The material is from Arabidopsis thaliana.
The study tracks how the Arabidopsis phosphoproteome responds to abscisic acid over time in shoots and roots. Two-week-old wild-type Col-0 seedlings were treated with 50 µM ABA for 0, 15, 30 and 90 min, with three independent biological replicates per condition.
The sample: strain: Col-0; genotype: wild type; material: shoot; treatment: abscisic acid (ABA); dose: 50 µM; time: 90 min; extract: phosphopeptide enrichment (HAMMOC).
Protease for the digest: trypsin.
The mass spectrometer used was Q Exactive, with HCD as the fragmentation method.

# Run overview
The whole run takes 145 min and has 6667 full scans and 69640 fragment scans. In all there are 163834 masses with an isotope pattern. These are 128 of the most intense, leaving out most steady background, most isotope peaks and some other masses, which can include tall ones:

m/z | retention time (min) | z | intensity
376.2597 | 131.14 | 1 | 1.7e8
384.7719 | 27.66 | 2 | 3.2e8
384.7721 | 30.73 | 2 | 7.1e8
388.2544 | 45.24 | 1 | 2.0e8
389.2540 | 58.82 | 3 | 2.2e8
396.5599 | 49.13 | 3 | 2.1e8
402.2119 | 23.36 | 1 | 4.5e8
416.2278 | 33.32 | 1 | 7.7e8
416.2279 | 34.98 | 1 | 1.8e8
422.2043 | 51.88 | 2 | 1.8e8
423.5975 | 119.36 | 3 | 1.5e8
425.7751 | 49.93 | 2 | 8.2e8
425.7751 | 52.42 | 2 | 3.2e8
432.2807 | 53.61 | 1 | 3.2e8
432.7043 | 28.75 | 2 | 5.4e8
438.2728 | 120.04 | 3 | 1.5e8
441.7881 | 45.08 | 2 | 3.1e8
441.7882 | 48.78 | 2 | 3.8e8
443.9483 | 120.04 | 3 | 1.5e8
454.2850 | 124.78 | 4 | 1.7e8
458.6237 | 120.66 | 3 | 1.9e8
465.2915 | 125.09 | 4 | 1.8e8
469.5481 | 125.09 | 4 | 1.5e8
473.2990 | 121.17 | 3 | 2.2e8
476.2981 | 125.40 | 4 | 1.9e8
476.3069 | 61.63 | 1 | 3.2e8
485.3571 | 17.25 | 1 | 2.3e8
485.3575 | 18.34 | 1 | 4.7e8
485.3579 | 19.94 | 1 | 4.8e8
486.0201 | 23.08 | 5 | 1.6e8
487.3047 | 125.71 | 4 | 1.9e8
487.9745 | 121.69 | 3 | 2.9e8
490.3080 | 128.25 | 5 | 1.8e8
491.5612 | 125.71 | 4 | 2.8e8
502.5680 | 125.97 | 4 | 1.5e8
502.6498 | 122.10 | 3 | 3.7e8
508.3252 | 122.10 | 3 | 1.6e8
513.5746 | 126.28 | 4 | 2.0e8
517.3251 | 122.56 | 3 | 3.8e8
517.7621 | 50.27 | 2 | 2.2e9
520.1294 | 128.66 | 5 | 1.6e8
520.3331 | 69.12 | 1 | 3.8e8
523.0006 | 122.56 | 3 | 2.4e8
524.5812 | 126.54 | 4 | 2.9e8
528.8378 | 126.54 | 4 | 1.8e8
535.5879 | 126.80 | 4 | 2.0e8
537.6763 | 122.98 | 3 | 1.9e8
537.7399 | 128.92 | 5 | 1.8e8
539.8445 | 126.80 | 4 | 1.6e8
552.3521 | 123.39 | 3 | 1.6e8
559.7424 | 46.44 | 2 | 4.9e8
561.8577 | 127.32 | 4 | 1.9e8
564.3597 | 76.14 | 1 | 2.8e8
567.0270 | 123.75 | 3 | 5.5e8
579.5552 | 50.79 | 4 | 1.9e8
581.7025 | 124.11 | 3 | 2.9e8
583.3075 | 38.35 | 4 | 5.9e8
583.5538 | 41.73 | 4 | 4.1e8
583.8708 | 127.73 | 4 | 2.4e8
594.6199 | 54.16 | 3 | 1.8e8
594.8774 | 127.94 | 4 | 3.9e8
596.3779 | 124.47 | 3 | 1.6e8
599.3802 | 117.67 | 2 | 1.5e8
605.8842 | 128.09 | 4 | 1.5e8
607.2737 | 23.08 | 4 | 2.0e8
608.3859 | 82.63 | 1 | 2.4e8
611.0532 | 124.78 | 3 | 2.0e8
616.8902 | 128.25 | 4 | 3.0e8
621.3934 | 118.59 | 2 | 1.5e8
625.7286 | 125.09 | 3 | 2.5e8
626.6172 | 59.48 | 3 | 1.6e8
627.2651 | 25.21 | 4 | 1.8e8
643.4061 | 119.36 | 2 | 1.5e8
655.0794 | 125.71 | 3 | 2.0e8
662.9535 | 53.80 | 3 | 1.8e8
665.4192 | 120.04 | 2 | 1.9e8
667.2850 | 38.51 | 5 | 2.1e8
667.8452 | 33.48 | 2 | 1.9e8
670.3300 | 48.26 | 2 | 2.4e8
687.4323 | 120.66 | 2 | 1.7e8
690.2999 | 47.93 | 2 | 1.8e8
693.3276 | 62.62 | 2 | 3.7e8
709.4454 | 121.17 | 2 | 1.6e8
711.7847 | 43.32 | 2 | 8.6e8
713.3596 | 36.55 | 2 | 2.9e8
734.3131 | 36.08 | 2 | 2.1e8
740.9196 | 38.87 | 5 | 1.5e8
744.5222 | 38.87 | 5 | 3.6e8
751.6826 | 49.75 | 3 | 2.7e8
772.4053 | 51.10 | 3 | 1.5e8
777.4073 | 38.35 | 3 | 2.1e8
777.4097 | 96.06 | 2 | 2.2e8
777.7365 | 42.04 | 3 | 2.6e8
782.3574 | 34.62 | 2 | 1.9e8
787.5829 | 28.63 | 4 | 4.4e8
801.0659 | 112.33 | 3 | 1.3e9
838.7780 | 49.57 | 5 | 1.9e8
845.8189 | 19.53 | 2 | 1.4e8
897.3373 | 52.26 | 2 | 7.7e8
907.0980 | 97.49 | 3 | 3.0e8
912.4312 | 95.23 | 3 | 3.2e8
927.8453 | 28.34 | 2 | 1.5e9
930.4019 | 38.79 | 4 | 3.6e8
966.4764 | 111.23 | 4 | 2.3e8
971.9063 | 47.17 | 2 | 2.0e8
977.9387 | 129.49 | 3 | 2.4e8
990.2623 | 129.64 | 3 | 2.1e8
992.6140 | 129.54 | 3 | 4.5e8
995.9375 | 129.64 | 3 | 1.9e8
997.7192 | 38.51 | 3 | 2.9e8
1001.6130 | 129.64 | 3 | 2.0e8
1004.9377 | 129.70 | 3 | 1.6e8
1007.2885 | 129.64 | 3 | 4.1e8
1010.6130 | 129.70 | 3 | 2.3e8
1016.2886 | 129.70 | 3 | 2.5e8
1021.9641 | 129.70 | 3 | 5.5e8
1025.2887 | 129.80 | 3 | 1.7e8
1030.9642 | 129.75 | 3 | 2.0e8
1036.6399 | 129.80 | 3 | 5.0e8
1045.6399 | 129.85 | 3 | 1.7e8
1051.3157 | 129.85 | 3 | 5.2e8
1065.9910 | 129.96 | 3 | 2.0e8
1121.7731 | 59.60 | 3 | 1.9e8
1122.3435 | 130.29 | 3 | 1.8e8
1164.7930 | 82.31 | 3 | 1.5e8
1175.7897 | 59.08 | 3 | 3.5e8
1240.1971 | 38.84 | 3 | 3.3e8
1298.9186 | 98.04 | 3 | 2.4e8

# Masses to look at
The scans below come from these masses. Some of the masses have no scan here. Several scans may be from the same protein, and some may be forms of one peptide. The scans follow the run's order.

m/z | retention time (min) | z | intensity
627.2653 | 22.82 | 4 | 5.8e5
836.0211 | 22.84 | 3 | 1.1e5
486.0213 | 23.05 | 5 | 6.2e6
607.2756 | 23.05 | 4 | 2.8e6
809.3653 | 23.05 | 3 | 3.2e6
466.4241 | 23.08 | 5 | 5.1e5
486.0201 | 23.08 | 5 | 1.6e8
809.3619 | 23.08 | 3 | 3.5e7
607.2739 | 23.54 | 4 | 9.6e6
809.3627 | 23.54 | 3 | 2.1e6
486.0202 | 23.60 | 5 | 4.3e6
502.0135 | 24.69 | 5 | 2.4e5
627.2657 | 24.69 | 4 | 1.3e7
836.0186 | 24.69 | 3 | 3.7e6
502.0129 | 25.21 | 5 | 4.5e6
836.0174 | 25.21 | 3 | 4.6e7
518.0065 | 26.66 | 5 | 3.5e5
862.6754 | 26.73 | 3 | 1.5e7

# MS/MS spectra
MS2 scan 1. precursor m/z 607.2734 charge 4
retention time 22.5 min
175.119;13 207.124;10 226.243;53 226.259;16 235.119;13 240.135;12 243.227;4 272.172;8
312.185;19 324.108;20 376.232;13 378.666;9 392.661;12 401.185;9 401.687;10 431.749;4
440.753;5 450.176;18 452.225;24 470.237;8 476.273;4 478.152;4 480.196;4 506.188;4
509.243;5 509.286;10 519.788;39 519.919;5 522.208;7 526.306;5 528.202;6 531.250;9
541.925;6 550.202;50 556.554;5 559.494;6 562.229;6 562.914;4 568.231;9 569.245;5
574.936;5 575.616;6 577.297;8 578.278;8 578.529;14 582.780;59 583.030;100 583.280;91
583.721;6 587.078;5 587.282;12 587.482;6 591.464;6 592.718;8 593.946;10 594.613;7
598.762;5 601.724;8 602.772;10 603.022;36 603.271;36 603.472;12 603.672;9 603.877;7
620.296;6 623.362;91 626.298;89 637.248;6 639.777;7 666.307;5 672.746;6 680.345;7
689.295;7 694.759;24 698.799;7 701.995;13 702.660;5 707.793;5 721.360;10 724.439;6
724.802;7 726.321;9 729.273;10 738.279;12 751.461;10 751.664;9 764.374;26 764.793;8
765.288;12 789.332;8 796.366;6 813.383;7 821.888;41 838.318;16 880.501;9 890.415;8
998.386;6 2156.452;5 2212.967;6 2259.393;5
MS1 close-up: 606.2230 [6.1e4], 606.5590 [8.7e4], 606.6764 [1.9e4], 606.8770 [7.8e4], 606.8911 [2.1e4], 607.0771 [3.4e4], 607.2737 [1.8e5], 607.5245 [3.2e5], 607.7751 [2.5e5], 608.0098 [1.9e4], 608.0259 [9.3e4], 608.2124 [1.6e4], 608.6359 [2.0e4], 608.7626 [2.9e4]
Sequence: RS(ph)PEPHDSSEADSAEKPTHIR
Confidence in the match: near certain, 99%
Fragment matches: y1 at 175.119; internal PH-CO at 207.124; internal PH at 235.119; y5++ at 312.185; b2 at 324.108; y6++ at 376.232; b6++ at 392.661; b7-H3PO4++ at 401.185; y7-H2O++ at 431.749; y7++ at 440.753; b7++ at 450.176; b4-H3PO4 at 452.225; y8++ at 476.273; y4-NH3 at 509.286; y9++ at 519.788; a4 at 522.208; y4 at 526.306; b9-H2O++ at 528.202; b4 at 550.202; y10++ at 577.297; p-H3PO4++++ at 582.780; p-H3PO4++++ isotope at 583.030; p-H3PO4++++ 2nd isotope at 583.280; b10-H2O++ at 592.718; y16+++ at 593.946; b10++ at 601.724; p-H2O++++ at 602.772; p-NH3++++ at 603.022; p-NH3++++ isotope at 603.271; y5 at 623.362; y17+++ at 626.298; b11++ at 637.248; b12++ at 694.759; b14-H3PO4++ at 724.802; b13-H2O++ at 729.273; b13++ at 738.279; y6 at 751.461; y14++ at 764.374; b14-H2O++ at 764.793; b14-NH3++ at 765.288; b15-H3PO4++ at 789.332; y15++ at 821.888; b15++ at 838.318; y7 at 880.501; y16++ at 890.415

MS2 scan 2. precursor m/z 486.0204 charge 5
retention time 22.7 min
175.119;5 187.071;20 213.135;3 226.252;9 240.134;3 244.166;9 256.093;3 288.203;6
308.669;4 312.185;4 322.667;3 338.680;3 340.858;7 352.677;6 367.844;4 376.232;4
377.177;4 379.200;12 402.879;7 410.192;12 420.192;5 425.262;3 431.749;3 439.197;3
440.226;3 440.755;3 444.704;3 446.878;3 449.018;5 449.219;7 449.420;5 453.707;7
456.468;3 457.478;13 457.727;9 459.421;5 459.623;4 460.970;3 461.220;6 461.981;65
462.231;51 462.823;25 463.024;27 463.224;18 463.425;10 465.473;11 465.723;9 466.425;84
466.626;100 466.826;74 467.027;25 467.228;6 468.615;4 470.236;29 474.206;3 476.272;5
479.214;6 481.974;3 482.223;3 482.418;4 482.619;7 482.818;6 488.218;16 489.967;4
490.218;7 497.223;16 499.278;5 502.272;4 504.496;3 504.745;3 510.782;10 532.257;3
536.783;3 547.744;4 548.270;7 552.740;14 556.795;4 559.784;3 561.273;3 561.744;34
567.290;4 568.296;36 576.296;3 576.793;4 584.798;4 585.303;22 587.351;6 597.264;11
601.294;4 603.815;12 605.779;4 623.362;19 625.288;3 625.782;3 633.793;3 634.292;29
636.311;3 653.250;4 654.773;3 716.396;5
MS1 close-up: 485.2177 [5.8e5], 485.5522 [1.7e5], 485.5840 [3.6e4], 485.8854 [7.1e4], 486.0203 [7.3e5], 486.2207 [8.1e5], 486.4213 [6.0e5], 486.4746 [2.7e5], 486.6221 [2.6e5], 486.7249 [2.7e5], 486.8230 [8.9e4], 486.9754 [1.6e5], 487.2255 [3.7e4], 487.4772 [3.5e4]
Same neutral mass as scan 1, in a different charge state and at about the same time. A modification may sit on another residue here, which would move the fragments between the two sites. The peaks in common include scan 1's y1, y5, y5++, y6++, y7++ and y8++.
Sequence: RSPEPHDSSEADS(ph)AEKPTHIR
Confidence in the match: near certain, 99%
Fragment matches: y1 at 175.119; y3++ at 213.135; y2 at 288.203; y5++ at 312.185; b6++ at 352.677; y6++ at 376.232; b7++ at 410.192; y3 at 425.262; y7-H2O++ at 431.749; y7++ at 440.755; b8-H2O++ at 444.704; b8++ at 453.707; p-H3PO4^5 at 466.425; p-H3PO4^5 isotope at 466.626; p-H3PO4^5 2nd isotope at 466.826; p-H3PO4^5 3rd isotope at 467.027; b4 at 470.236; y8++ at 476.272; p-H2O^5 at 482.418; p-NH3^5 at 482.619; p-NH3^5 isotope at 482.818; b9-H2O++ at 488.218; b9++ at 497.223; y9-H3PO4++ at 510.782; b10-H2O++ at 552.740; b10++ at 561.744; b5 at 567.290; y10-H3PO4++ at 568.296; b11++ at 597.264; y11-H3PO4++ at 603.815; y5 at 623.362; internal PHDSSE at 653.250; b12++ at 654.773

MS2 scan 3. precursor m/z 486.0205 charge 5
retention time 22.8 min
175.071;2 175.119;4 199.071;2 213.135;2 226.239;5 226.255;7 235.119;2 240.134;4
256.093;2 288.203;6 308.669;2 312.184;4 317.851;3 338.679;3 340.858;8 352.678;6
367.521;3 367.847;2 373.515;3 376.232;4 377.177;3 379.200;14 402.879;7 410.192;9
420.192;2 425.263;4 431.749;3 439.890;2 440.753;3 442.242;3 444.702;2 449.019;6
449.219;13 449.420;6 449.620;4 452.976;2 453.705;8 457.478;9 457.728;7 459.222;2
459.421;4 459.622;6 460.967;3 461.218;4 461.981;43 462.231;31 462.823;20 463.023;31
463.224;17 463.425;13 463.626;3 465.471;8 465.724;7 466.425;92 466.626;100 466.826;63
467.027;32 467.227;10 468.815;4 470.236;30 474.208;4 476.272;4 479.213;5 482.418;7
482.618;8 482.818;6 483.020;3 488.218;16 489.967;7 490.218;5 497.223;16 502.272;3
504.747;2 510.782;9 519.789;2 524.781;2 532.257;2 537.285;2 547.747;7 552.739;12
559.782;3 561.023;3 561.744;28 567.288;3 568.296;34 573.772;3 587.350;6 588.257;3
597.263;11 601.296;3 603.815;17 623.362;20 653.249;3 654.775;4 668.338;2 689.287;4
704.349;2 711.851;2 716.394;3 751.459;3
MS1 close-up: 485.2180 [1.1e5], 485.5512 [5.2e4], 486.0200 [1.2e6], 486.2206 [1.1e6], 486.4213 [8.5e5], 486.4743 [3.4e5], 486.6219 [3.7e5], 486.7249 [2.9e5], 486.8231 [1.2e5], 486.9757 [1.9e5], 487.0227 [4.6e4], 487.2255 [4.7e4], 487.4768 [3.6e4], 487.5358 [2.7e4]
Same precursor as scan 2 and at about the same time. The peaks in common include scan 2's y2, y3, y3++, y5, y5++, y6++, y7++ and y8++.
Sequence: RSPEPHDSSEADS(ph)AEKPTHIR
Confidence in the match: near certain, 99%
Fragment matches: y1 at 175.119; y3++ at 213.135; y2 at 288.203; y5++ at 312.184; y8+++ at 317.851; b6++ at 352.678; y9+++ at 373.515; y6++ at 376.232; b7++ at 410.192; y3 at 425.263; y7-H2O++ at 431.749; y7++ at 440.753; a4 at 442.242; b8-H2O++ at 444.702; b8++ at 453.705; p-H3PO4^5 at 466.425; p-H3PO4^5 isotope at 466.626; p-H3PO4^5 2nd isotope at 466.826; p-H3PO4^5 3rd isotope at 467.027; b4 at 470.236; y8++ at 476.272; p-H2O^5 at 482.418; p-NH3^5 at 482.618; p-NH3^5 isotope at 482.818; p-NH3^5 2nd isotope at 483.020; b9-H2O++ at 488.218; b9++ at 497.223; y9-H3PO4++ at 510.782; b10-H2O++ at 552.739; b10++ at 561.744; b5 at 567.288; y10-H3PO4++ at 568.296; b11-H2O++ at 588.257; b11++ at 597.263; y11-H3PO4++ at 603.815; y5 at 623.362; internal PHDSSE at 653.249; b12++ at 654.775; y12-H3PO4++ at 668.338; b13-H3PO4++ at 689.287; b6 at 704.349; y13-H3PO4++ at 711.851; y6 at 751.459

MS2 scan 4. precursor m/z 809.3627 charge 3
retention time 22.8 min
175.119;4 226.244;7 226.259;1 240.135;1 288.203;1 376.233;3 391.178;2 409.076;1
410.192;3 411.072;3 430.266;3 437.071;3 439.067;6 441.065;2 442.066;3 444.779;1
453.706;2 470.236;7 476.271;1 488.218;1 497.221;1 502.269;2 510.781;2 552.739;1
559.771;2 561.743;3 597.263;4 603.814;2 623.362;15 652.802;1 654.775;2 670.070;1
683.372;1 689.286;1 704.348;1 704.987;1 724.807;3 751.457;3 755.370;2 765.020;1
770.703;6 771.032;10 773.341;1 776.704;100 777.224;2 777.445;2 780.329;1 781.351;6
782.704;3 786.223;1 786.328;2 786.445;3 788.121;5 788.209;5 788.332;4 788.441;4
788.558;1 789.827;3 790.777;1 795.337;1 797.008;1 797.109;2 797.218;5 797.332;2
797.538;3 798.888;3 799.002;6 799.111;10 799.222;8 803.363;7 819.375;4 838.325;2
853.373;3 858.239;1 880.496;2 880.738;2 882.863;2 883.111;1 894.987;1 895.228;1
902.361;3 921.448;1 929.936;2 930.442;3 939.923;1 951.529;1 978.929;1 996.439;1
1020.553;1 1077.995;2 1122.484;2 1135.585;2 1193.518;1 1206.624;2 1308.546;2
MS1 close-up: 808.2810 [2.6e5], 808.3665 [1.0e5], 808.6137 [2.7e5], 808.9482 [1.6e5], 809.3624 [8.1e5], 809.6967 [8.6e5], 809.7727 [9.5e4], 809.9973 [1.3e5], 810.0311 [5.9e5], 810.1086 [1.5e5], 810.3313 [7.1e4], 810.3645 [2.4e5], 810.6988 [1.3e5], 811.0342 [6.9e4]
Same neutral mass as scan 3, at another charge and at about the same time. The peaks in common include scan 3's b11++, b12++, y1, y2, y5, y6, y6++ and y8++.
Sequence: RSPEPHDSSEADS(ph)AEKPTHIR
Confidence in the match: near certain, 99%
Fragment matches: y1 at 175.119; y2 at 288.203; y6++ at 376.233; b7++ at 410.192; b8++ at 453.706; b4 at 470.236; y8++ at 476.271; b9-H2O++ at 488.218; b9++ at 497.221; y9-H3PO4++ at 510.781; b10-H2O++ at 552.739; y9++ at 559.771; b10++ at 561.743; b11++ at 597.263; y11-H3PO4++ at 603.814; y5 at 623.362; y11++ at 652.802; b12++ at 654.775; b13-H3PO4++ at 689.286; b6 at 704.348; b14-H3PO4++ at 724.807; y6 at 751.457; y14-H3PO4++ at 755.370; p-H3PO4+++ at 776.704; p-H2O+++ at 803.363; b7 at 819.375; b15++ at 838.325; b16-H3PO4++ at 853.373; y7 at 880.496; b16++ at 902.361; y17-H3PO4++ at 929.936; y17-H3PO4++ isotope at 930.442; y8 at 951.529; y17++ at 978.929; y9-H3PO4 at 1020.553; b10 at 1122.484; y10-H3PO4 at 1135.585; b11 at 1193.518; y11-H3PO4 at 1206.624; b12 at 1308.546

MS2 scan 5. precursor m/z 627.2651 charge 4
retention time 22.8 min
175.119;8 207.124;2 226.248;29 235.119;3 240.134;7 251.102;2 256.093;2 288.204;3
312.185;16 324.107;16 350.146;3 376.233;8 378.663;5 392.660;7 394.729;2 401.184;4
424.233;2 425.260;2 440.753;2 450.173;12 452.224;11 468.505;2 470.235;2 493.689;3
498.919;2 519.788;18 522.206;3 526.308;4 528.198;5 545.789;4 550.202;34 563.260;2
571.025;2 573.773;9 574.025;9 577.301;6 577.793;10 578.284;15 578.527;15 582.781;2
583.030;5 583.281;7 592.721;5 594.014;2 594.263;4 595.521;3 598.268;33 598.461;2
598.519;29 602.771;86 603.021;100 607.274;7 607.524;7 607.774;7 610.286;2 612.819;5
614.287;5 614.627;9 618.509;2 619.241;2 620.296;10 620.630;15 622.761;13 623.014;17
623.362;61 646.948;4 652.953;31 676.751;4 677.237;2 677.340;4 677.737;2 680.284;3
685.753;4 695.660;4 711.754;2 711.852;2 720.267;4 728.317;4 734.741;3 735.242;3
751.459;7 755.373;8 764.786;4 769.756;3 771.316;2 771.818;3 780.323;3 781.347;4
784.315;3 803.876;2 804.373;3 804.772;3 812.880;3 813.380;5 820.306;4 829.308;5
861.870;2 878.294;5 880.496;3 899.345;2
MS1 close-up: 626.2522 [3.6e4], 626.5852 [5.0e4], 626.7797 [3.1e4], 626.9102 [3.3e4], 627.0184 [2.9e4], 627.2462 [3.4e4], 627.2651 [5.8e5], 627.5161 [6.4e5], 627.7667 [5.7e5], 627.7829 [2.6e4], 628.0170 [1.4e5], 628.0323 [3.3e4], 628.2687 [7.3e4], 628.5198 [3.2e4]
Against scan 4, the neutral mass is about 79.97 Da heavier. The peaks in common include scan 4's y1, y2, y5, y6, y6++ and y7. Shifted by that mass, divided by the ion's charge: that scan's b4 to 550.202, b6 to 784.315, b7 to 899.345, b7++ to 450.173, b8++ to 493.689.
Sequence: RS(ph)PEPHDSS(ph)EADSAEKPTHIR
Confidence in the match: very likely, 95%
Fragment matches: y1 at 175.119; internal PH-CO at 207.124; internal PH at 235.119; y2 at 288.204; y5++ at 312.185; b2 at 324.107; internal PHD at 350.146; y6++ at 376.233; b6++ at 392.660; b7-H3PO4++ at 401.184; y3 at 425.260; y7++ at 440.753; b7++ at 450.173; b4-H3PO4 at 452.224; b8++ at 493.689; y9++ at 519.788; a4 at 522.206; y4 at 526.308; b9-H3PO4++ at 528.198; b4 at 550.202; y10++ at 577.301; b10-H3PO4++ at 592.721; p-H3PO4++++ at 602.771; p-H3PO4++++ isotope at 603.021; y11++ at 612.819; p-H2O++++ at 622.761; p-NH3++++ at 623.014; y5 at 623.362; y17+++ at 652.953; y12++ at 677.340; b12-H3PO4++ at 685.753; y13-H3PO4++ at 711.852; y19+++ at 728.317; b12++ at 734.741; b12++ isotope at 735.242; y6 at 751.459; y14-H3PO4++ at 755.373; b14-H3PO4++ at 764.786; b6 at 784.315; b14-H2O++ at 804.772; y15-H3PO4++ at 812.880; y15-H3PO4++ isotope at 813.380; b15-H3PO4++ at 829.308; y15++ at 861.870; b15++ at 878.294; y7 at 880.496; b7 at 899.345

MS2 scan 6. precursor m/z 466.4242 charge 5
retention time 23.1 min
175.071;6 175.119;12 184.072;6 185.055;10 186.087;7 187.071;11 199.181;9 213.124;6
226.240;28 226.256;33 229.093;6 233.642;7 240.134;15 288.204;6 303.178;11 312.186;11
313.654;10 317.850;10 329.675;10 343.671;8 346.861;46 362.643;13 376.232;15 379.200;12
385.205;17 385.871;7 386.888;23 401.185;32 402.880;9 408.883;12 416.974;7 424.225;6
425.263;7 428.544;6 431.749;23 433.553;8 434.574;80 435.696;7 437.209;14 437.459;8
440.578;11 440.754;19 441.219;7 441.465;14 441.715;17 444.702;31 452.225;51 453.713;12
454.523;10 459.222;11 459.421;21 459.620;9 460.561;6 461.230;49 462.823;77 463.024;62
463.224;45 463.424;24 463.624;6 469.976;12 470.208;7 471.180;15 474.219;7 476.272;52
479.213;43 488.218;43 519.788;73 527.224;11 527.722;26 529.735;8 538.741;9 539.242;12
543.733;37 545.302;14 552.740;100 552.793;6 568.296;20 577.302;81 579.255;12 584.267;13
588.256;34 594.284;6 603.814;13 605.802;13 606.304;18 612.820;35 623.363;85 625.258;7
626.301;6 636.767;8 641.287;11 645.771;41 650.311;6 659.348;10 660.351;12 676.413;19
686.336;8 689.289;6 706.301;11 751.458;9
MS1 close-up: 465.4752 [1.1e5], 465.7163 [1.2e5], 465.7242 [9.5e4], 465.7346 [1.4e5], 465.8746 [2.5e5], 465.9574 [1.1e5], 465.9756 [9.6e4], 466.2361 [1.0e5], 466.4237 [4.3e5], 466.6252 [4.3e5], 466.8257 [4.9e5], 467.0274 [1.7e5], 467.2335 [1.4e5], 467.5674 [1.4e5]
Compared with scan 1, this peptide measures about 97.98 Da lighter. The peaks in common include scan 1's y5++, y6, y6++, y7++, y8++, y9++, y10++ and y17+++. Moved by the same mass, divided by the ion's charge: scan 1's b4 to 452.225, b6++ to 343.671, b7++ to 401.185, b10++ to 552.740, b11++ to 588.256.
Sequence: RS(-h2o)PEPHDSSEADSAEKPTHIR
Confidence in the match: likely, 70%
Also possible: RSPE(-h2o)PHDSSEADSAEKPTHIR (long shot, 15%); something unlisted (long shot, 15%)
These differ only in where the modification sits.
Fragment matches (top candidate): internal SS at 175.071; y1 at 175.119; internal AD at 187.071; y2 at 288.204; y5-H2O++ at 303.178; y5++ at 312.186; y8+++ at 317.850; b6++ at 343.671; y9+++ at 346.861; y6++ at 376.232; y10+++ at 385.205; b7++ at 401.185; y11+++ at 408.883; y3 at 425.263; y7-H2O++ at 431.749; b8-H2O++ at 435.696; y7++ at 440.754; b8++ at 444.702; b4 at 452.225; p-H2O^5 at 462.823; p-NH3^5 at 463.024; p-NH3^5 isotope at 463.224; p-NH3^5 2nd isotope at 463.424; p-NH3^5 3rd isotope at 463.624; y8++ at 476.272; b9-H2O++ at 479.213; b9++ at 488.218; y9++ at 519.788; b10-H2O++ at 543.733; b10++ at 552.740; y10-H2O++ at 568.296; y10++ at 577.302; b11-H2O++ at 579.255; b11++ at 588.256; y11-H2O++ at 603.814; y11++ at 612.820; y5 at 623.363; y17+++ at 626.301; b12-H2O++ at 636.767; b12++ at 645.771; b6 at 686.336; b13++ at 689.289; y6 at 751.458

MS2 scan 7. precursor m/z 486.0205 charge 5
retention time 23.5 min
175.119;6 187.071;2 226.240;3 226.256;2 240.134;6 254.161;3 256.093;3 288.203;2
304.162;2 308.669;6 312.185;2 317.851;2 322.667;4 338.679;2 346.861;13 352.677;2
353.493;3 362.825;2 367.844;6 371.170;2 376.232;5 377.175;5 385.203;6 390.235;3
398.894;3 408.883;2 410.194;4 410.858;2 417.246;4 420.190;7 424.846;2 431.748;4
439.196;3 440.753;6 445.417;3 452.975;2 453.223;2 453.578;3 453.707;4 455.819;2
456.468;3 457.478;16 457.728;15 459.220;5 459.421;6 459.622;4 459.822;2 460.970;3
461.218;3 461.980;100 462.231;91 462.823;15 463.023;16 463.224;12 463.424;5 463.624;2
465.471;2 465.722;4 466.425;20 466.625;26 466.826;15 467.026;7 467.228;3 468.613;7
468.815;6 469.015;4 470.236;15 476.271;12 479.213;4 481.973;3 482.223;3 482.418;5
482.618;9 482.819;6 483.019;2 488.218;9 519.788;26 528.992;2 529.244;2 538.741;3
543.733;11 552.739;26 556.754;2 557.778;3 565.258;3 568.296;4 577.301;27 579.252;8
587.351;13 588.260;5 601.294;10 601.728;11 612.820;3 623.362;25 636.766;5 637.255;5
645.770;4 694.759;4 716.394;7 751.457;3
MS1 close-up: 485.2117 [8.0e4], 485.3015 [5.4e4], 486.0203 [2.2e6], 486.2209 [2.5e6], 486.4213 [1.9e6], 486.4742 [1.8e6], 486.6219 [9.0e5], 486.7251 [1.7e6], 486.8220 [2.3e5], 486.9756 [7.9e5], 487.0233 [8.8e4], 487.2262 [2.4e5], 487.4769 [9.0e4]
Same precursor as scan 3. A modification may sit on another residue here, which would move the fragments between the two sites. Recurring here: that scan's y2, y5, y5++, y6, y6++, y7++, y8++ and y8+++.
Sequence: RSPEPHDSS(ph)EADSAEKPTHIR
Confidence in the match: likely, 70%
Also possible: RSPEPHDS(ph)SEADSAEKPTHIR (long shot, 25%)
These differ only in where the modification sits.
Fragment matches (top candidate): y1 at 175.119; y2 at 288.203; y5++ at 312.185; y8+++ at 317.851; y9+++ at 346.861; b6++ at 352.677; y6++ at 376.232; y10+++ at 385.203; y11+++ at 408.883; b7++ at 410.194; y7-H2O++ at 431.748; y7++ at 440.753; b8++ at 453.707; internal PEPH at 461.218; p-H3PO4^5 at 466.425; p-H3PO4^5 isotope at 466.625; p-H3PO4^5 2nd isotope at 466.826; p-H3PO4^5 3rd isotope at 467.026; b4 at 470.236; y8++ at 476.271; p-H2O^5 at 482.418; p-NH3^5 at 482.618; p-NH3^5 isotope at 482.819; p-NH3^5 2nd isotope at 483.019; b9-H3PO4++ at 488.218; y9++ at 519.788; b10-H3PO4++ at 552.739; y10-H2O++ at 568.296; y10++ at 577.301; b11-H3PO4++ at 588.260; b10++ at 601.728; y11++ at 612.820; y5 at 623.362; b12-H3PO4++ at 645.770; b12++ at 694.759; y6 at 751.457

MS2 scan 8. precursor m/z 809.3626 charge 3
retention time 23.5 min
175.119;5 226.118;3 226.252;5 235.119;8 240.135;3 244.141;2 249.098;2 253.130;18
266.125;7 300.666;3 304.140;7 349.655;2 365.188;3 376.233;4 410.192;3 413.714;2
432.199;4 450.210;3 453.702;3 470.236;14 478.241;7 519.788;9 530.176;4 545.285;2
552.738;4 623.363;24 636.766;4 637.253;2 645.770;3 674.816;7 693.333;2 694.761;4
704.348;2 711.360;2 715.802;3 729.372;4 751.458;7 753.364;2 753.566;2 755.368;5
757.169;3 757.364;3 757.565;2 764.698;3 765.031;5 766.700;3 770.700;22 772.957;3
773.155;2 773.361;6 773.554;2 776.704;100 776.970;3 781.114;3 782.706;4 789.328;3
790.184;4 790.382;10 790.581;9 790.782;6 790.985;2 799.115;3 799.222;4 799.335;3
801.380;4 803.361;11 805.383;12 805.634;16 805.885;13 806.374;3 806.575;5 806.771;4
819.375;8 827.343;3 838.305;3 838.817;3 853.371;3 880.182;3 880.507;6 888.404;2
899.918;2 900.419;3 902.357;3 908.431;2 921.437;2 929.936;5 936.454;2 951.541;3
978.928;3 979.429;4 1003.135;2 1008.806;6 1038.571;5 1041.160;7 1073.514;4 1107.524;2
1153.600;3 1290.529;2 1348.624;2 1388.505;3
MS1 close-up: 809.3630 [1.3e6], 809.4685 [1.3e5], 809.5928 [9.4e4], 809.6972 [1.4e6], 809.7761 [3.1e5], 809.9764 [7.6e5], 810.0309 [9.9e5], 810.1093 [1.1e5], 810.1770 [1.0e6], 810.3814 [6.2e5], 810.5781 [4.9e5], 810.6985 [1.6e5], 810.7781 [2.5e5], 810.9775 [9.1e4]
Same neutral mass as scan 3, in a different charge state. A modification may sit on another residue here, which would move the fragments between the two sites. The peaks in common include that scan's b4, b6, b7++, b8++, y1, y5, y6 and y6++.
Sequence: RSPEPHDSS(ph)EADSAEKPTHIR
Confidence in the match: toss-up, 60%
Also possible: RSPEPHDS(ph)SEADSAEKPTHIR (toss-up, 40%)
These differ only in where the modification sits.
Fragment matches (top candidate): y1 at 175.119; internal PH at 235.119; b2 at 244.141; y6++ at 376.233; b7++ at 410.192; b8++ at 453.702; b4 at 470.236; y9++ at 519.788; b10-H3PO4++ at 552.738; y5 at 623.363; b11++ at 637.253; b12-H3PO4++ at 645.770; b12++ at 694.761; b6 at 704.348; y6 at 751.458; y14-H3PO4++ at 755.368; p-H3PO4+++ at 776.704; b15-H3PO4++ at 789.328; p-H2O+++ at 803.361; b7 at 819.375; b16-H3PO4++ at 853.371; y7 at 880.507; b8-H2O at 888.404; b16++ at 902.357; y17-H3PO4++ at 929.936; y8 at 951.541; y17++ at 978.928; y17++ isotope at 979.429; y9 at 1038.571; y10 at 1153.600; b12-H3PO4 at 1290.529; b12 at 1388.505

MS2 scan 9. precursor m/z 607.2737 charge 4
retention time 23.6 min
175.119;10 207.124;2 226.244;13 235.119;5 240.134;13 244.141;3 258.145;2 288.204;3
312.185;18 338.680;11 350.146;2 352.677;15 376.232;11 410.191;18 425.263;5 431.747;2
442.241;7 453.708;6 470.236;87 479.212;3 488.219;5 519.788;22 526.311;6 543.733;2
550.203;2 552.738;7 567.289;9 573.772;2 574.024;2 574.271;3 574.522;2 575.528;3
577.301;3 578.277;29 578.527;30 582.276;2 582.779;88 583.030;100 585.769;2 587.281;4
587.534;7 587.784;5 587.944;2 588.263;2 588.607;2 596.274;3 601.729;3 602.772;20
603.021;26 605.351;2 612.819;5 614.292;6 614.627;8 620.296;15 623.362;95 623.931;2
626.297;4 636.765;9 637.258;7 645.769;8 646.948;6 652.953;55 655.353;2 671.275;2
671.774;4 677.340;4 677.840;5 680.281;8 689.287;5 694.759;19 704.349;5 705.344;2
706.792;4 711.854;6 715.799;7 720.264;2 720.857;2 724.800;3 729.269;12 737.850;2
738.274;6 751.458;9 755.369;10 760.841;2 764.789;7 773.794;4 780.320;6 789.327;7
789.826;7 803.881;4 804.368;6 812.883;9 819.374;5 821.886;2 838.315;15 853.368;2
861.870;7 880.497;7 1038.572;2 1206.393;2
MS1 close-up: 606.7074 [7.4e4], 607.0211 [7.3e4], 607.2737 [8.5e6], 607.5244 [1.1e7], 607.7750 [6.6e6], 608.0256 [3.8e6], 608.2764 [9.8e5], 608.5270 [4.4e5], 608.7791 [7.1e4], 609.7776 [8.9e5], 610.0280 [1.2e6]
The same neutral mass as scan 2, at another charge. A modification may sit on another residue here, which would move the fragments between the two sites. The peaks in common include that scan's b7++, b8++, y1, y2, y3, y5, y5++ and y6++.
Sequence: RSPEPHDSS(ph)EADSAEKPTHIR
Confidence in the match: very likely, 95%
Fragment matches: y1 at 175.119; internal PH-CO at 207.124; internal PH at 235.119; internal EK-H2O at 240.134; b2 at 244.141; internal EK at 258.145; y2 at 288.204; y5++ at 312.185; internal PHD at 350.146; b6++ at 352.677; y6++ at 376.232; b7++ at 410.191; y3 at 425.263; y7-H2O++ at 431.747; a4 at 442.241; b8++ at 453.708; b4 at 470.236; b9-H3PO4++ at 488.219; y9++ at 519.788; y4 at 526.311; b10-H3PO4++ at 552.738; b5 at 567.289; y10++ at 577.301; p-H3PO4++++ at 582.779; p-H3PO4++++ isotope at 583.030; b11-H3PO4++ at 588.263; b10++ at 601.729; p-H2O++++ at 602.772; p-NH3++++ at 603.021; y5-H2O at 605.351; y11++ at 612.819; y5 at 623.362; b12-H3PO4++ at 645.769; y17+++ at 652.953; y12++ at 677.340; y12++ isotope at 677.840; b13-H3PO4++ at 689.287; b12++ at 694.759; b6 at 704.349; y13-H3PO4++ at 711.854; b14-H3PO4++ at 724.800; b13-H2O++ at 729.269; b13++ at 738.274; y6 at 751.458; y14-H3PO4++ at 755.369; y13++ at 760.841; b14-H2O++ at 764.789; b14++ at 773.794; b15-H3PO4++ at 789.327; b15-H3PO4++ isotope at 789.826; y15-H3PO4++ at 812.883; b7 at 819.374; b15++ at 838.315; b16-H3PO4++ at 853.368; y15++ at 861.870; y7 at 880.497; y9 at 1038.572

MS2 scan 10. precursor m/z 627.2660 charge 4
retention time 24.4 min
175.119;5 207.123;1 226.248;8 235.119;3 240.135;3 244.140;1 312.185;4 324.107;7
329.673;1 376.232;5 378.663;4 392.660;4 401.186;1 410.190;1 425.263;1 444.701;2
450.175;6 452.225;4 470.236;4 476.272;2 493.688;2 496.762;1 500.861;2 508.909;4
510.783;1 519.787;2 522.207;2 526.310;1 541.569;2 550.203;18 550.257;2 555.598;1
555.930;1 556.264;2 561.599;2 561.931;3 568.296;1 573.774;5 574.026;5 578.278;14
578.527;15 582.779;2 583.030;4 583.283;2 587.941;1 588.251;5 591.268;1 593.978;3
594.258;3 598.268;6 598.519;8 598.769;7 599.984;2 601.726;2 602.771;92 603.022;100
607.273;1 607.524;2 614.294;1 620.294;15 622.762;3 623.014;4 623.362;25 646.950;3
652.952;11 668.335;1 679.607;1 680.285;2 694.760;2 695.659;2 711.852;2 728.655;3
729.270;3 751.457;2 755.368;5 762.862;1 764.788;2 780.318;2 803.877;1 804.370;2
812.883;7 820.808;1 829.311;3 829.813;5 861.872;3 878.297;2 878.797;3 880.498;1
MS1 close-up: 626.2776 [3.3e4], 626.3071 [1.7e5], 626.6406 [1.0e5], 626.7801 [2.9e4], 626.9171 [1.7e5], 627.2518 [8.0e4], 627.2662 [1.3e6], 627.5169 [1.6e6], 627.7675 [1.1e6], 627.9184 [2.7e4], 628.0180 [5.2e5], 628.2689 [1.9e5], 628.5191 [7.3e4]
The same precursor as scan 5, but 2 min later. A modification may sit on another residue here, which would move the fragments between the two sites. The peaks in common include scan 5's y4, y5, y5++, y6, y6++, y7, y15++ and y17+++.
Sequence: RS(ph)PEPHDSSEADS(ph)AEKPTHIR
Confidence in the match: near certain, 99%
Fragment matches: y1 at 175.119; internal PH-CO at 207.123; internal PH at 235.119; y5++ at 312.185; b2 at 324.107; y6++ at 376.232; b6++ at 392.660; b7-H3PO4++ at 401.186; y3 at 425.263; b8-H3PO4++ at 444.701; b7++ at 450.175; b4-H3PO4 at 452.225; y8++ at 476.272; b8++ at 493.688; y9-H3PO4++ at 510.783; a4 at 522.207; y4 at 526.310; b4 at 550.203; y10-H3PO4++ at 568.296; b11-H3PO4++ at 588.251; b10++ at 601.726; p-H3PO4++++ at 602.771; p-H3PO4++++ isotope at 603.022; p-H2O++++ at 622.762; p-NH3++++ at 623.014; y5 at 623.362; y17+++ at 652.952; y12-H3PO4++ at 668.335; b12++ at 694.760; y13-H3PO4++ at 711.852; b13-H3PO4++ at 729.270; y6 at 751.457; y14-H3PO4++ at 755.368; b14-H3PO4++ at 764.788; y15-H3PO4++ at 812.883; b15-H3PO4++ at 829.311; b15-H3PO4++ isotope at 829.813; y15++ at 861.872; b15++ at 878.297; b15++ isotope at 878.797; y7 at 880.498

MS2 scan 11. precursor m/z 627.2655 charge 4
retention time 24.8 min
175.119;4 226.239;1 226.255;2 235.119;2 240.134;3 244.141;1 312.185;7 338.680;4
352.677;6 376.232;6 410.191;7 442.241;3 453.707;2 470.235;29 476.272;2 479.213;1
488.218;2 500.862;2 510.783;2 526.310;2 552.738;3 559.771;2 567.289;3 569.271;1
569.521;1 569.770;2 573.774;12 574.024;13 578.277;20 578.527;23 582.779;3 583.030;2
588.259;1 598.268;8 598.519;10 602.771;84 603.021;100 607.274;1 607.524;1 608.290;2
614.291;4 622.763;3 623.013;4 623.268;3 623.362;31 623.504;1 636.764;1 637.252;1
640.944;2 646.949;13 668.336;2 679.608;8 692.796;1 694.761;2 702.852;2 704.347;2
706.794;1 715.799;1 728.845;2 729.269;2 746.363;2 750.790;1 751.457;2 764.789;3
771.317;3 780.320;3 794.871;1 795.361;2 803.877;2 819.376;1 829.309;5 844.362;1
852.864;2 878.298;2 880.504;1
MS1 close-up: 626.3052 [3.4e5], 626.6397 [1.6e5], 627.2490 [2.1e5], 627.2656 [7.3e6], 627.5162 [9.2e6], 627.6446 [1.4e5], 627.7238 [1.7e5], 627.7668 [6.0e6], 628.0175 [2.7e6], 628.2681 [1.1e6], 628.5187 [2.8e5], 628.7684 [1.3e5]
Same precursor as scan 5, but 2 min later. A modification may sit on another residue here, which would move the fragments between the two sites. The peaks in common include that scan's b15++, y1, y4, y5, y5++, y6, y6++ and y7.
Sequence: RSPEPHDSS(ph)EADS(ph)AEKPTHIR
Confidence in the match: very likely, 85%
Also possible: RSPEPHDS(ph)SEADS(ph)AEKPTHIR (long shot, 15%)
These differ only in where the modification sits.
Fragment matches (top candidate): y1 at 175.119; internal PH at 235.119; b2 at 244.141; y5++ at 312.185; b6++ at 352.677; y6++ at 376.232; b7++ at 410.191; a4 at 442.241; b8++ at 453.707; b4 at 470.235; y8++ at 476.272; b9-H3PO4++ at 488.218; y9-H3PO4++ at 510.783; y4 at 526.310; b10-H3PO4++ at 552.738; y9++ at 559.771; b5 at 567.289; b11-H3PO4++ at 588.259; p-H3PO4++++ at 602.771; p-H3PO4++++ isotope at 603.021; p-H2O++++ at 622.763; p-NH3++++ at 623.013; p-NH3++++ isotope at 623.268; y5 at 623.362; b11++ at 637.252; y12-H3PO4++ at 668.336; y17+++ at 679.608; b12++ at 694.761; b6 at 704.347; b13-H3PO4++ at 729.269; y6 at 751.457; b14-H3PO4++ at 764.789; b7 at 819.376; b15-H3PO4++ at 829.309; y15-H3PO4++ at 852.864; b15++ at 878.298; y7 at 880.504

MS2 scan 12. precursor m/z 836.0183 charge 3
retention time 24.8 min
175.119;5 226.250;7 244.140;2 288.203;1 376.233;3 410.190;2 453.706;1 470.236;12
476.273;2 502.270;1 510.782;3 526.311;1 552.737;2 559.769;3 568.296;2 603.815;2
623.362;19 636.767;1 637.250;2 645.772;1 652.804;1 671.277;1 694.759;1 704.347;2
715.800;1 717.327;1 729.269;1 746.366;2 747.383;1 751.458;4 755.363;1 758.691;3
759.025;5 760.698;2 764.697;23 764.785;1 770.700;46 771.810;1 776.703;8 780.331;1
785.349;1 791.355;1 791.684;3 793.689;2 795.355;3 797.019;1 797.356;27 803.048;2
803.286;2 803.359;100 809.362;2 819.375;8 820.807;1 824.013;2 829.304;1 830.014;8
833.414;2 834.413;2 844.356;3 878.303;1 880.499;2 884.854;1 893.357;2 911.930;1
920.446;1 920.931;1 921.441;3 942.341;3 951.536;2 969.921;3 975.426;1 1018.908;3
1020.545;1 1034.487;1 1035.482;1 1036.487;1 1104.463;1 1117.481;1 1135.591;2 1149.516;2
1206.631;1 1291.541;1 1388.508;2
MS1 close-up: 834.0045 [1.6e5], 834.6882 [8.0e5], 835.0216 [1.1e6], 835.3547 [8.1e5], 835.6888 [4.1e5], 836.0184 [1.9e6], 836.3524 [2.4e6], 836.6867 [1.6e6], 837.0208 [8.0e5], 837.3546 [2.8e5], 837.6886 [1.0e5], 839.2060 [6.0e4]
The same neutral mass as scan 11, at another charge and at about the same time. Shared peaks include scan 11's y1, y4, y5, y6, y6++, y7, y8++ and y9++.
Sequence: RSPEPHDSS(ph)EADS(ph)AEKPTHIR
Confidence in the match: likely, 80%
Also possible: RSPEPHDS(ph)SEADS(ph)AEKPTHIR (long shot, 20%)
These differ only in where the modification sits.
Fragment matches (top candidate): y1 at 175.119; b2 at 244.140; y2 at 288.203; y6++ at 376.233; b7++ at 410.190; b8++ at 453.706; b4 at 470.236; y8++ at 476.273; y9-H3PO4++ at 510.782; y4 at 526.311; b10-H3PO4++ at 552.737; y9++ at 559.769; y10-H3PO4++ at 568.296; y11-H3PO4++ at 603.815; y5 at 623.362; b11++ at 637.250; b12-H3PO4++ at 645.772; y11++ at 652.804; b12++ at 694.759; b6 at 704.347; y12++ at 717.327; b13-H3PO4++ at 729.269; y6 at 751.458; b14-H3PO4++ at 764.785; y14-H3PO4++ at 795.355; p-H3PO4+++ at 803.359; b7 at 819.375; b15-H3PO4++ at 829.304; p-H2O+++ at 830.014; b15++ at 878.303; y7 at 880.499; b16-H3PO4++ at 893.357; b16++ at 942.341; y8 at 951.536; y17-H3PO4++ at 969.921; b9-H3PO4 at 975.426; y17++ at 1018.908; b10-H3PO4 at 1104.463; b20-H3PO4++ at 1117.481; y10-H3PO4 at 1135.591; y11-H3PO4 at 1206.631; b12 at 1388.508

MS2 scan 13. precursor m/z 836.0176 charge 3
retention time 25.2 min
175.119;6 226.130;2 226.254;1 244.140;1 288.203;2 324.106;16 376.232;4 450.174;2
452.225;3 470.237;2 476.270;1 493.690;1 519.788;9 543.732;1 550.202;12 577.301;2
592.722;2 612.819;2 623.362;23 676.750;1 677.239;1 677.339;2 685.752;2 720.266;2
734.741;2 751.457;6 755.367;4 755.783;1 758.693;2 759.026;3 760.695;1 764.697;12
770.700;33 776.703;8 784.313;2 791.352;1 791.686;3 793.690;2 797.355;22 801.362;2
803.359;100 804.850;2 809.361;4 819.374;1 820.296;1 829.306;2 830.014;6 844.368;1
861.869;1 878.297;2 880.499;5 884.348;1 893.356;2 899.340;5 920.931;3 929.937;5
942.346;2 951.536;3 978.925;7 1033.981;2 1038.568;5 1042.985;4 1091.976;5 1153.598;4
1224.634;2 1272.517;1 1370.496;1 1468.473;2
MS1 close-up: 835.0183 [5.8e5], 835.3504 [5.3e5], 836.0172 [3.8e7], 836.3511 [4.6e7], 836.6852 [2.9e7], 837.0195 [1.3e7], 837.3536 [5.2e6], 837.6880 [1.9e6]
The same neutral mass as scan 5, at another charge, but 2 min later. Shared peaks include that scan's y6, y6++, y7, y9++, y10++, y11++, y12++ and y15++.
Sequence: RS(ph)PEPHDSS(ph)EADSAEKPTHIR
Confidence in the match: likely, 80%
Also possible: RS(ph)PEPHDS(ph)SEADSAEKPTHIR (long shot, 20%)
These differ only in where the modification sits.
Fragment matches (top candidate): y1 at 175.119; b2-H3PO4 at 226.130; y2 at 288.203; b2 at 324.106; y6++ at 376.232; b7++ at 450.174; b4-H3PO4 at 452.225; y8++ at 476.270; b8++ at 493.690; y9++ at 519.788; b4 at 550.202; y10++ at 577.301; b10-H3PO4++ at 592.722; y11++ at 612.819; y5 at 623.362; y12++ at 677.339; b12-H3PO4++ at 685.752; b12++ at 734.741; y6 at 751.457; y14-H3PO4++ at 755.367; b6 at 784.313; b7-H3PO4 at 801.362; p-H3PO4+++ at 803.359; b15-H3PO4++ at 829.306; p-H2O+++ at 830.014; y15++ at 861.869; b15++ at 878.297; y7 at 880.499; b16-H3PO4++ at 893.356; b7 at 899.340; y17-H3PO4++ at 929.937; b16++ at 942.346; y8 at 951.536; y17++ at 978.925; y9 at 1038.568; y19-H3PO4++ at 1042.985; y19++ at 1091.976; y10 at 1153.598; y11 at 1224.634; b12-H3PO4 at 1370.496; b12 at 1468.473

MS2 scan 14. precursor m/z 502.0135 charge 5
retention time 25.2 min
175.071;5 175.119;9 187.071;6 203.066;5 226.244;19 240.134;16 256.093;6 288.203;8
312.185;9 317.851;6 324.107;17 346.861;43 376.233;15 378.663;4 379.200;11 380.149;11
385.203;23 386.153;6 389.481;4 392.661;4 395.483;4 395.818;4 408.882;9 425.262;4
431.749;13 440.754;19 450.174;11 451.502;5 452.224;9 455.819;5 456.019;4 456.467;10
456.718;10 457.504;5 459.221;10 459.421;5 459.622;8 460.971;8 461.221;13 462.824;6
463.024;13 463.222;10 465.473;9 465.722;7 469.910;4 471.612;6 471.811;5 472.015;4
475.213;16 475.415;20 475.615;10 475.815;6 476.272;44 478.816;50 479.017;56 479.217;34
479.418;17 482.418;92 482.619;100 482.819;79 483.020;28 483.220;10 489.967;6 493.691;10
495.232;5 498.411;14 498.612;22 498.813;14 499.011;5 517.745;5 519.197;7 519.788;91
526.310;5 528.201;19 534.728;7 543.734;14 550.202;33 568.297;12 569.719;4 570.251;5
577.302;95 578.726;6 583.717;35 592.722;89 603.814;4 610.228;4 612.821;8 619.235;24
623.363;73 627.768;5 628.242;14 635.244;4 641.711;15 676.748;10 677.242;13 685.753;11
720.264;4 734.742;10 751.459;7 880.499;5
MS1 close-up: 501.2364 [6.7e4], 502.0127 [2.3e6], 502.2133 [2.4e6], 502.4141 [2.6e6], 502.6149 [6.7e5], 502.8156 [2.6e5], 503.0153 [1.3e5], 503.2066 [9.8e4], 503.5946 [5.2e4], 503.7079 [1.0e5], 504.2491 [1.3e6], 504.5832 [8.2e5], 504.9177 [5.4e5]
The same neutral mass as scan 5, in a different charge state, but 2 min later. Recurring here: scan 5's y5++, y6, y6++, y7, y7++, y9++, y10++ and y11++.
Sequence: RS(ph)PEPHDSS(ph)EADSAEKPTHIR
Confidence in the match: likely, 75%
Also possible: RS(ph)PEPHDS(ph)SEADSAEKPTHIR (long shot, 25%)
These differ only in where the modification sits.
Fragment matches (top candidate): internal DS-CO at 175.071; y1 at 175.119; internal AD at 187.071; internal DS at 203.066; y2 at 288.203; y5++ at 312.185; y8+++ at 317.851; b2 at 324.107; y9+++ at 346.861; y6++ at 376.233; y10+++ at 385.203; b6++ at 392.661; y11+++ at 408.882; y3 at 425.262; y7-H2O++ at 431.749; y7++ at 440.754; b7++ at 450.174; b4-H3PO4 at 452.224; y8++ at 476.272; p-H3PO4^5 at 482.418; p-H3PO4^5 isotope at 482.619; p-H3PO4^5 2nd isotope at 482.819; p-H3PO4^5 3rd isotope at 483.020; b8++ at 493.691; p-H2O^5 at 498.411; p-NH3^5 at 498.612; p-NH3^5 isotope at 498.813; p-NH3^5 2nd isotope at 499.011; y9++ at 519.788; y4 at 526.310; b9-H3PO4++ at 528.201; b4 at 550.202; y10-H2O++ at 568.297; y10++ at 577.302; b10-H3PO4++ at 592.722; y11-H2O++ at 603.814; y11++ at 612.821; y5 at 623.363; b11-H3PO4++ at 628.242; b10++ at 641.711; b12-H3PO4++ at 685.753; b12++ at 734.742; y6 at 751.459; y7 at 880.499

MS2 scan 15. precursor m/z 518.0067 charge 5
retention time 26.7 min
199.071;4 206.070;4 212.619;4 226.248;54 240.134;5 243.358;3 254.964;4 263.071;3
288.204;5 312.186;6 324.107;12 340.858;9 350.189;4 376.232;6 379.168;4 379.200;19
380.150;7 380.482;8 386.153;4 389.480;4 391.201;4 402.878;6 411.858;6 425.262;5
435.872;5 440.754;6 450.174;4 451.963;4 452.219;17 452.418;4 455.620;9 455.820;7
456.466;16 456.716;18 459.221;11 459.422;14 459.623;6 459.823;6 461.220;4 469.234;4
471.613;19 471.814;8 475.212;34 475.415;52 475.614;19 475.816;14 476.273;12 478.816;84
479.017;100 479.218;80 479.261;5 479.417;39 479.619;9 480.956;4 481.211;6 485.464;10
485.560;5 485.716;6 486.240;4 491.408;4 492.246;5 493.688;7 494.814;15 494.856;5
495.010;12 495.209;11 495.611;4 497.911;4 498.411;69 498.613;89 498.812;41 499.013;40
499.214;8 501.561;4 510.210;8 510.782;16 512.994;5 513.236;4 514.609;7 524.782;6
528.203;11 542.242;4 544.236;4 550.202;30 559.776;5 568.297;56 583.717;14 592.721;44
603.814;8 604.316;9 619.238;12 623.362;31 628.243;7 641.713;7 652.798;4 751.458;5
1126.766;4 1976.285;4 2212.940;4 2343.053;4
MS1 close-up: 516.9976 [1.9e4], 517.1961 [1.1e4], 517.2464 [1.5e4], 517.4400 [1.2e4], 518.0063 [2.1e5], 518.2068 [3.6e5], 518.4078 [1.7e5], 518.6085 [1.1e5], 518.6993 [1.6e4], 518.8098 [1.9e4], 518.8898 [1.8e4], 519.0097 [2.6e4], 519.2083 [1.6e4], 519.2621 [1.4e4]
Compared with scan 10, the neutral mass is about 79.96 Da heavier. Recurring here: scan 10's b7++, b8++, y3, y5, y5++, y6, y6++ and y8++. Moved by the same mass, divided by the ion's charge: that scan's b10++ to 641.713.
Sequence: RS(ph)PEPHDSS(ph)EADS(ph)AEKPTHIR
Confidence in the match: likely, 75%
Also possible: RS(ph)PEPHDS(ph)SEADS(ph)AEKPTHIR (long shot, 20%)
These differ only in where the modification sits.
Fragment matches (top candidate): y2 at 288.204; y5++ at 312.186; b2 at 324.107; y6++ at 376.232; y10+++ at 411.858; y3 at 425.262; y7++ at 440.754; b7++ at 450.174; y8++ at 476.273; b8++ at 493.688; p-H3PO4^5 at 498.411; p-H3PO4^5 isotope at 498.613; p-H3PO4^5 2nd isotope at 498.812; p-H3PO4^5 3rd isotope at 499.013; y9-H3PO4++ at 510.782; b9-H3PO4++ at 528.203; b4 at 550.202; y9++ at 559.776; y10-H3PO4++ at 568.297; b10-H3PO4++ at 592.721; y11-H3PO4++ at 603.814; y11-H3PO4++ isotope at 604.316; y5 at 623.362; b11-H3PO4++ at 628.243; b10++ at 641.713; y11++ at 652.798; y6 at 751.458

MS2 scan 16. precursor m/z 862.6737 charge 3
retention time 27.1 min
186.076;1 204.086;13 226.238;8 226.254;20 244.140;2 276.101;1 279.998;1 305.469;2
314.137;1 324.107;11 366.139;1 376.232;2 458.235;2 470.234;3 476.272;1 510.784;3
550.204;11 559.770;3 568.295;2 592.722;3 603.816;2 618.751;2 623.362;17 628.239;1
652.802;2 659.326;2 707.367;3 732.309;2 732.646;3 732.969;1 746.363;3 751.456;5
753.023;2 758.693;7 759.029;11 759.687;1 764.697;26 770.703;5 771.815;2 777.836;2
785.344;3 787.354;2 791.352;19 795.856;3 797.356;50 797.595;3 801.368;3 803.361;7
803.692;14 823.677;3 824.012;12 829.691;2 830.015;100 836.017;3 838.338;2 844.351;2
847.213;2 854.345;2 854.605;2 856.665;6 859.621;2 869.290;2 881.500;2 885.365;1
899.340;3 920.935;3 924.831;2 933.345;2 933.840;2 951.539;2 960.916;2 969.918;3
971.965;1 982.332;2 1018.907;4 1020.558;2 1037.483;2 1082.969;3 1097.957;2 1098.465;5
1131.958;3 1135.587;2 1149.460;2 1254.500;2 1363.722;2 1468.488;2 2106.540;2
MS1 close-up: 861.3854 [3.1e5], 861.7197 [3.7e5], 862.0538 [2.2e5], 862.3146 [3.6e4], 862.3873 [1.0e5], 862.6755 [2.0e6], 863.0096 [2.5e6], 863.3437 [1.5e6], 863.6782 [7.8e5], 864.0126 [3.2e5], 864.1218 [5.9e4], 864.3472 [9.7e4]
Relative to scan 10, this peptide measures about 79.96 Da heavier. The peaks in common include that scan's b2, b4, y5, y6, y6++ and y8++.
Sequence: RS(ph)PEPHDS(ph)SEADS(ph)AEKPTHIR
Confidence in the match: toss-up, 50%
Also possible: RS(ph)PEPHDSS(ph)EADS(ph)AEKPTHIR (long shot, 35%)
These differ only in where the modification sits.
Fragment matches (top candidate): b2 at 324.107; y6++ at 376.232; y8++ at 476.272; y9-H3PO4++ at 510.784; b4 at 550.204; y9++ at 559.770; y10-H3PO4++ at 568.295; b10-H3PO4++ at 592.722; y11-H3PO4++ at 603.816; y5 at 623.362; b11-H3PO4++ at 628.239; y11++ at 652.802; y6 at 751.456; b7-H3PO4 at 801.368; p-H3PO4+++ at 830.015; p-H2O+++ at 856.665; b15-H3PO4++ at 869.290; b7 at 899.340; b16-H3PO4++ at 933.345; b16-H3PO4++ isotope at 933.840; y8 at 951.539; y17-H3PO4++ at 969.918; b16++ at 982.332; y17++ at 1018.907; y9-H3PO4 at 1020.558; y19-H3PO4++ at 1082.969; y19++ at 1131.958; y10-H3PO4 at 1135.587; b12 at 1468.488

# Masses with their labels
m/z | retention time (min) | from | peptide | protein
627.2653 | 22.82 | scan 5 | RS(ph)PEPHDSS(ph)EADSAEKPTHIR | BTR1
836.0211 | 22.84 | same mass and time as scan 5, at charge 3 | RS(ph)PEPHDSS(ph)EADSAEKPTHIR | BTR1
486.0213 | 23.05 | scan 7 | RSPEPHDSS(ph)EADSAEKPTHIR (site uncertain) | BTR1
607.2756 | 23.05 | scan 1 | RS(ph)PEPHDSSEADSAEKPTHIR | BTR1
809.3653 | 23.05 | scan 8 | RSPEPHDSS(ph)EADSAEKPTHIR (site uncertain) | BTR1
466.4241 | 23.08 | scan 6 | RS(-h2o)PEPHDSSEADSAEKPTHIR (site uncertain) | BTR1
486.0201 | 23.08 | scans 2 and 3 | RSPEPHDSSEADS(ph)AEKPTHIR | BTR1
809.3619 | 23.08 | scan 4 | RSPEPHDSSEADS(ph)AEKPTHIR | BTR1
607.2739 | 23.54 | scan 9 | RSPEPHDSS(ph)EADSAEKPTHIR | BTR1
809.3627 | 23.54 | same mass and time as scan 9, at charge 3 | RSPEPHDSS(ph)EADSAEKPTHIR | BTR1
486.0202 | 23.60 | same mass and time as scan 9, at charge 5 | RSPEPHDSS(ph)EADSAEKPTHIR | BTR1
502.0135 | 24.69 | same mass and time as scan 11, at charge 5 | RSPEPHDSS(ph)EADS(ph)AEKPTHIR (site uncertain) | BTR1
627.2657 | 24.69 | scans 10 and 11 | RS(ph)PEPHDSSEADS(ph)AEKPTHIR | BTR1
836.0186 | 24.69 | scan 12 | RSPEPHDSS(ph)EADS(ph)AEKPTHIR (site uncertain) | BTR1
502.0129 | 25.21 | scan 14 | RS(ph)PEPHDSS(ph)EADSAEKPTHIR (site uncertain) | BTR1
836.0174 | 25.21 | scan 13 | RS(ph)PEPHDSS(ph)EADSAEKPTHIR (site uncertain) | BTR1
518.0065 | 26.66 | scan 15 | RS(ph)PEPHDSS(ph)EADS(ph)AEKPTHIR (site uncertain) | BTR1
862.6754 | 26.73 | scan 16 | RS(ph)PEPHDS(ph)SEADS(ph)AEKPTHIR (site uncertain) | BTR1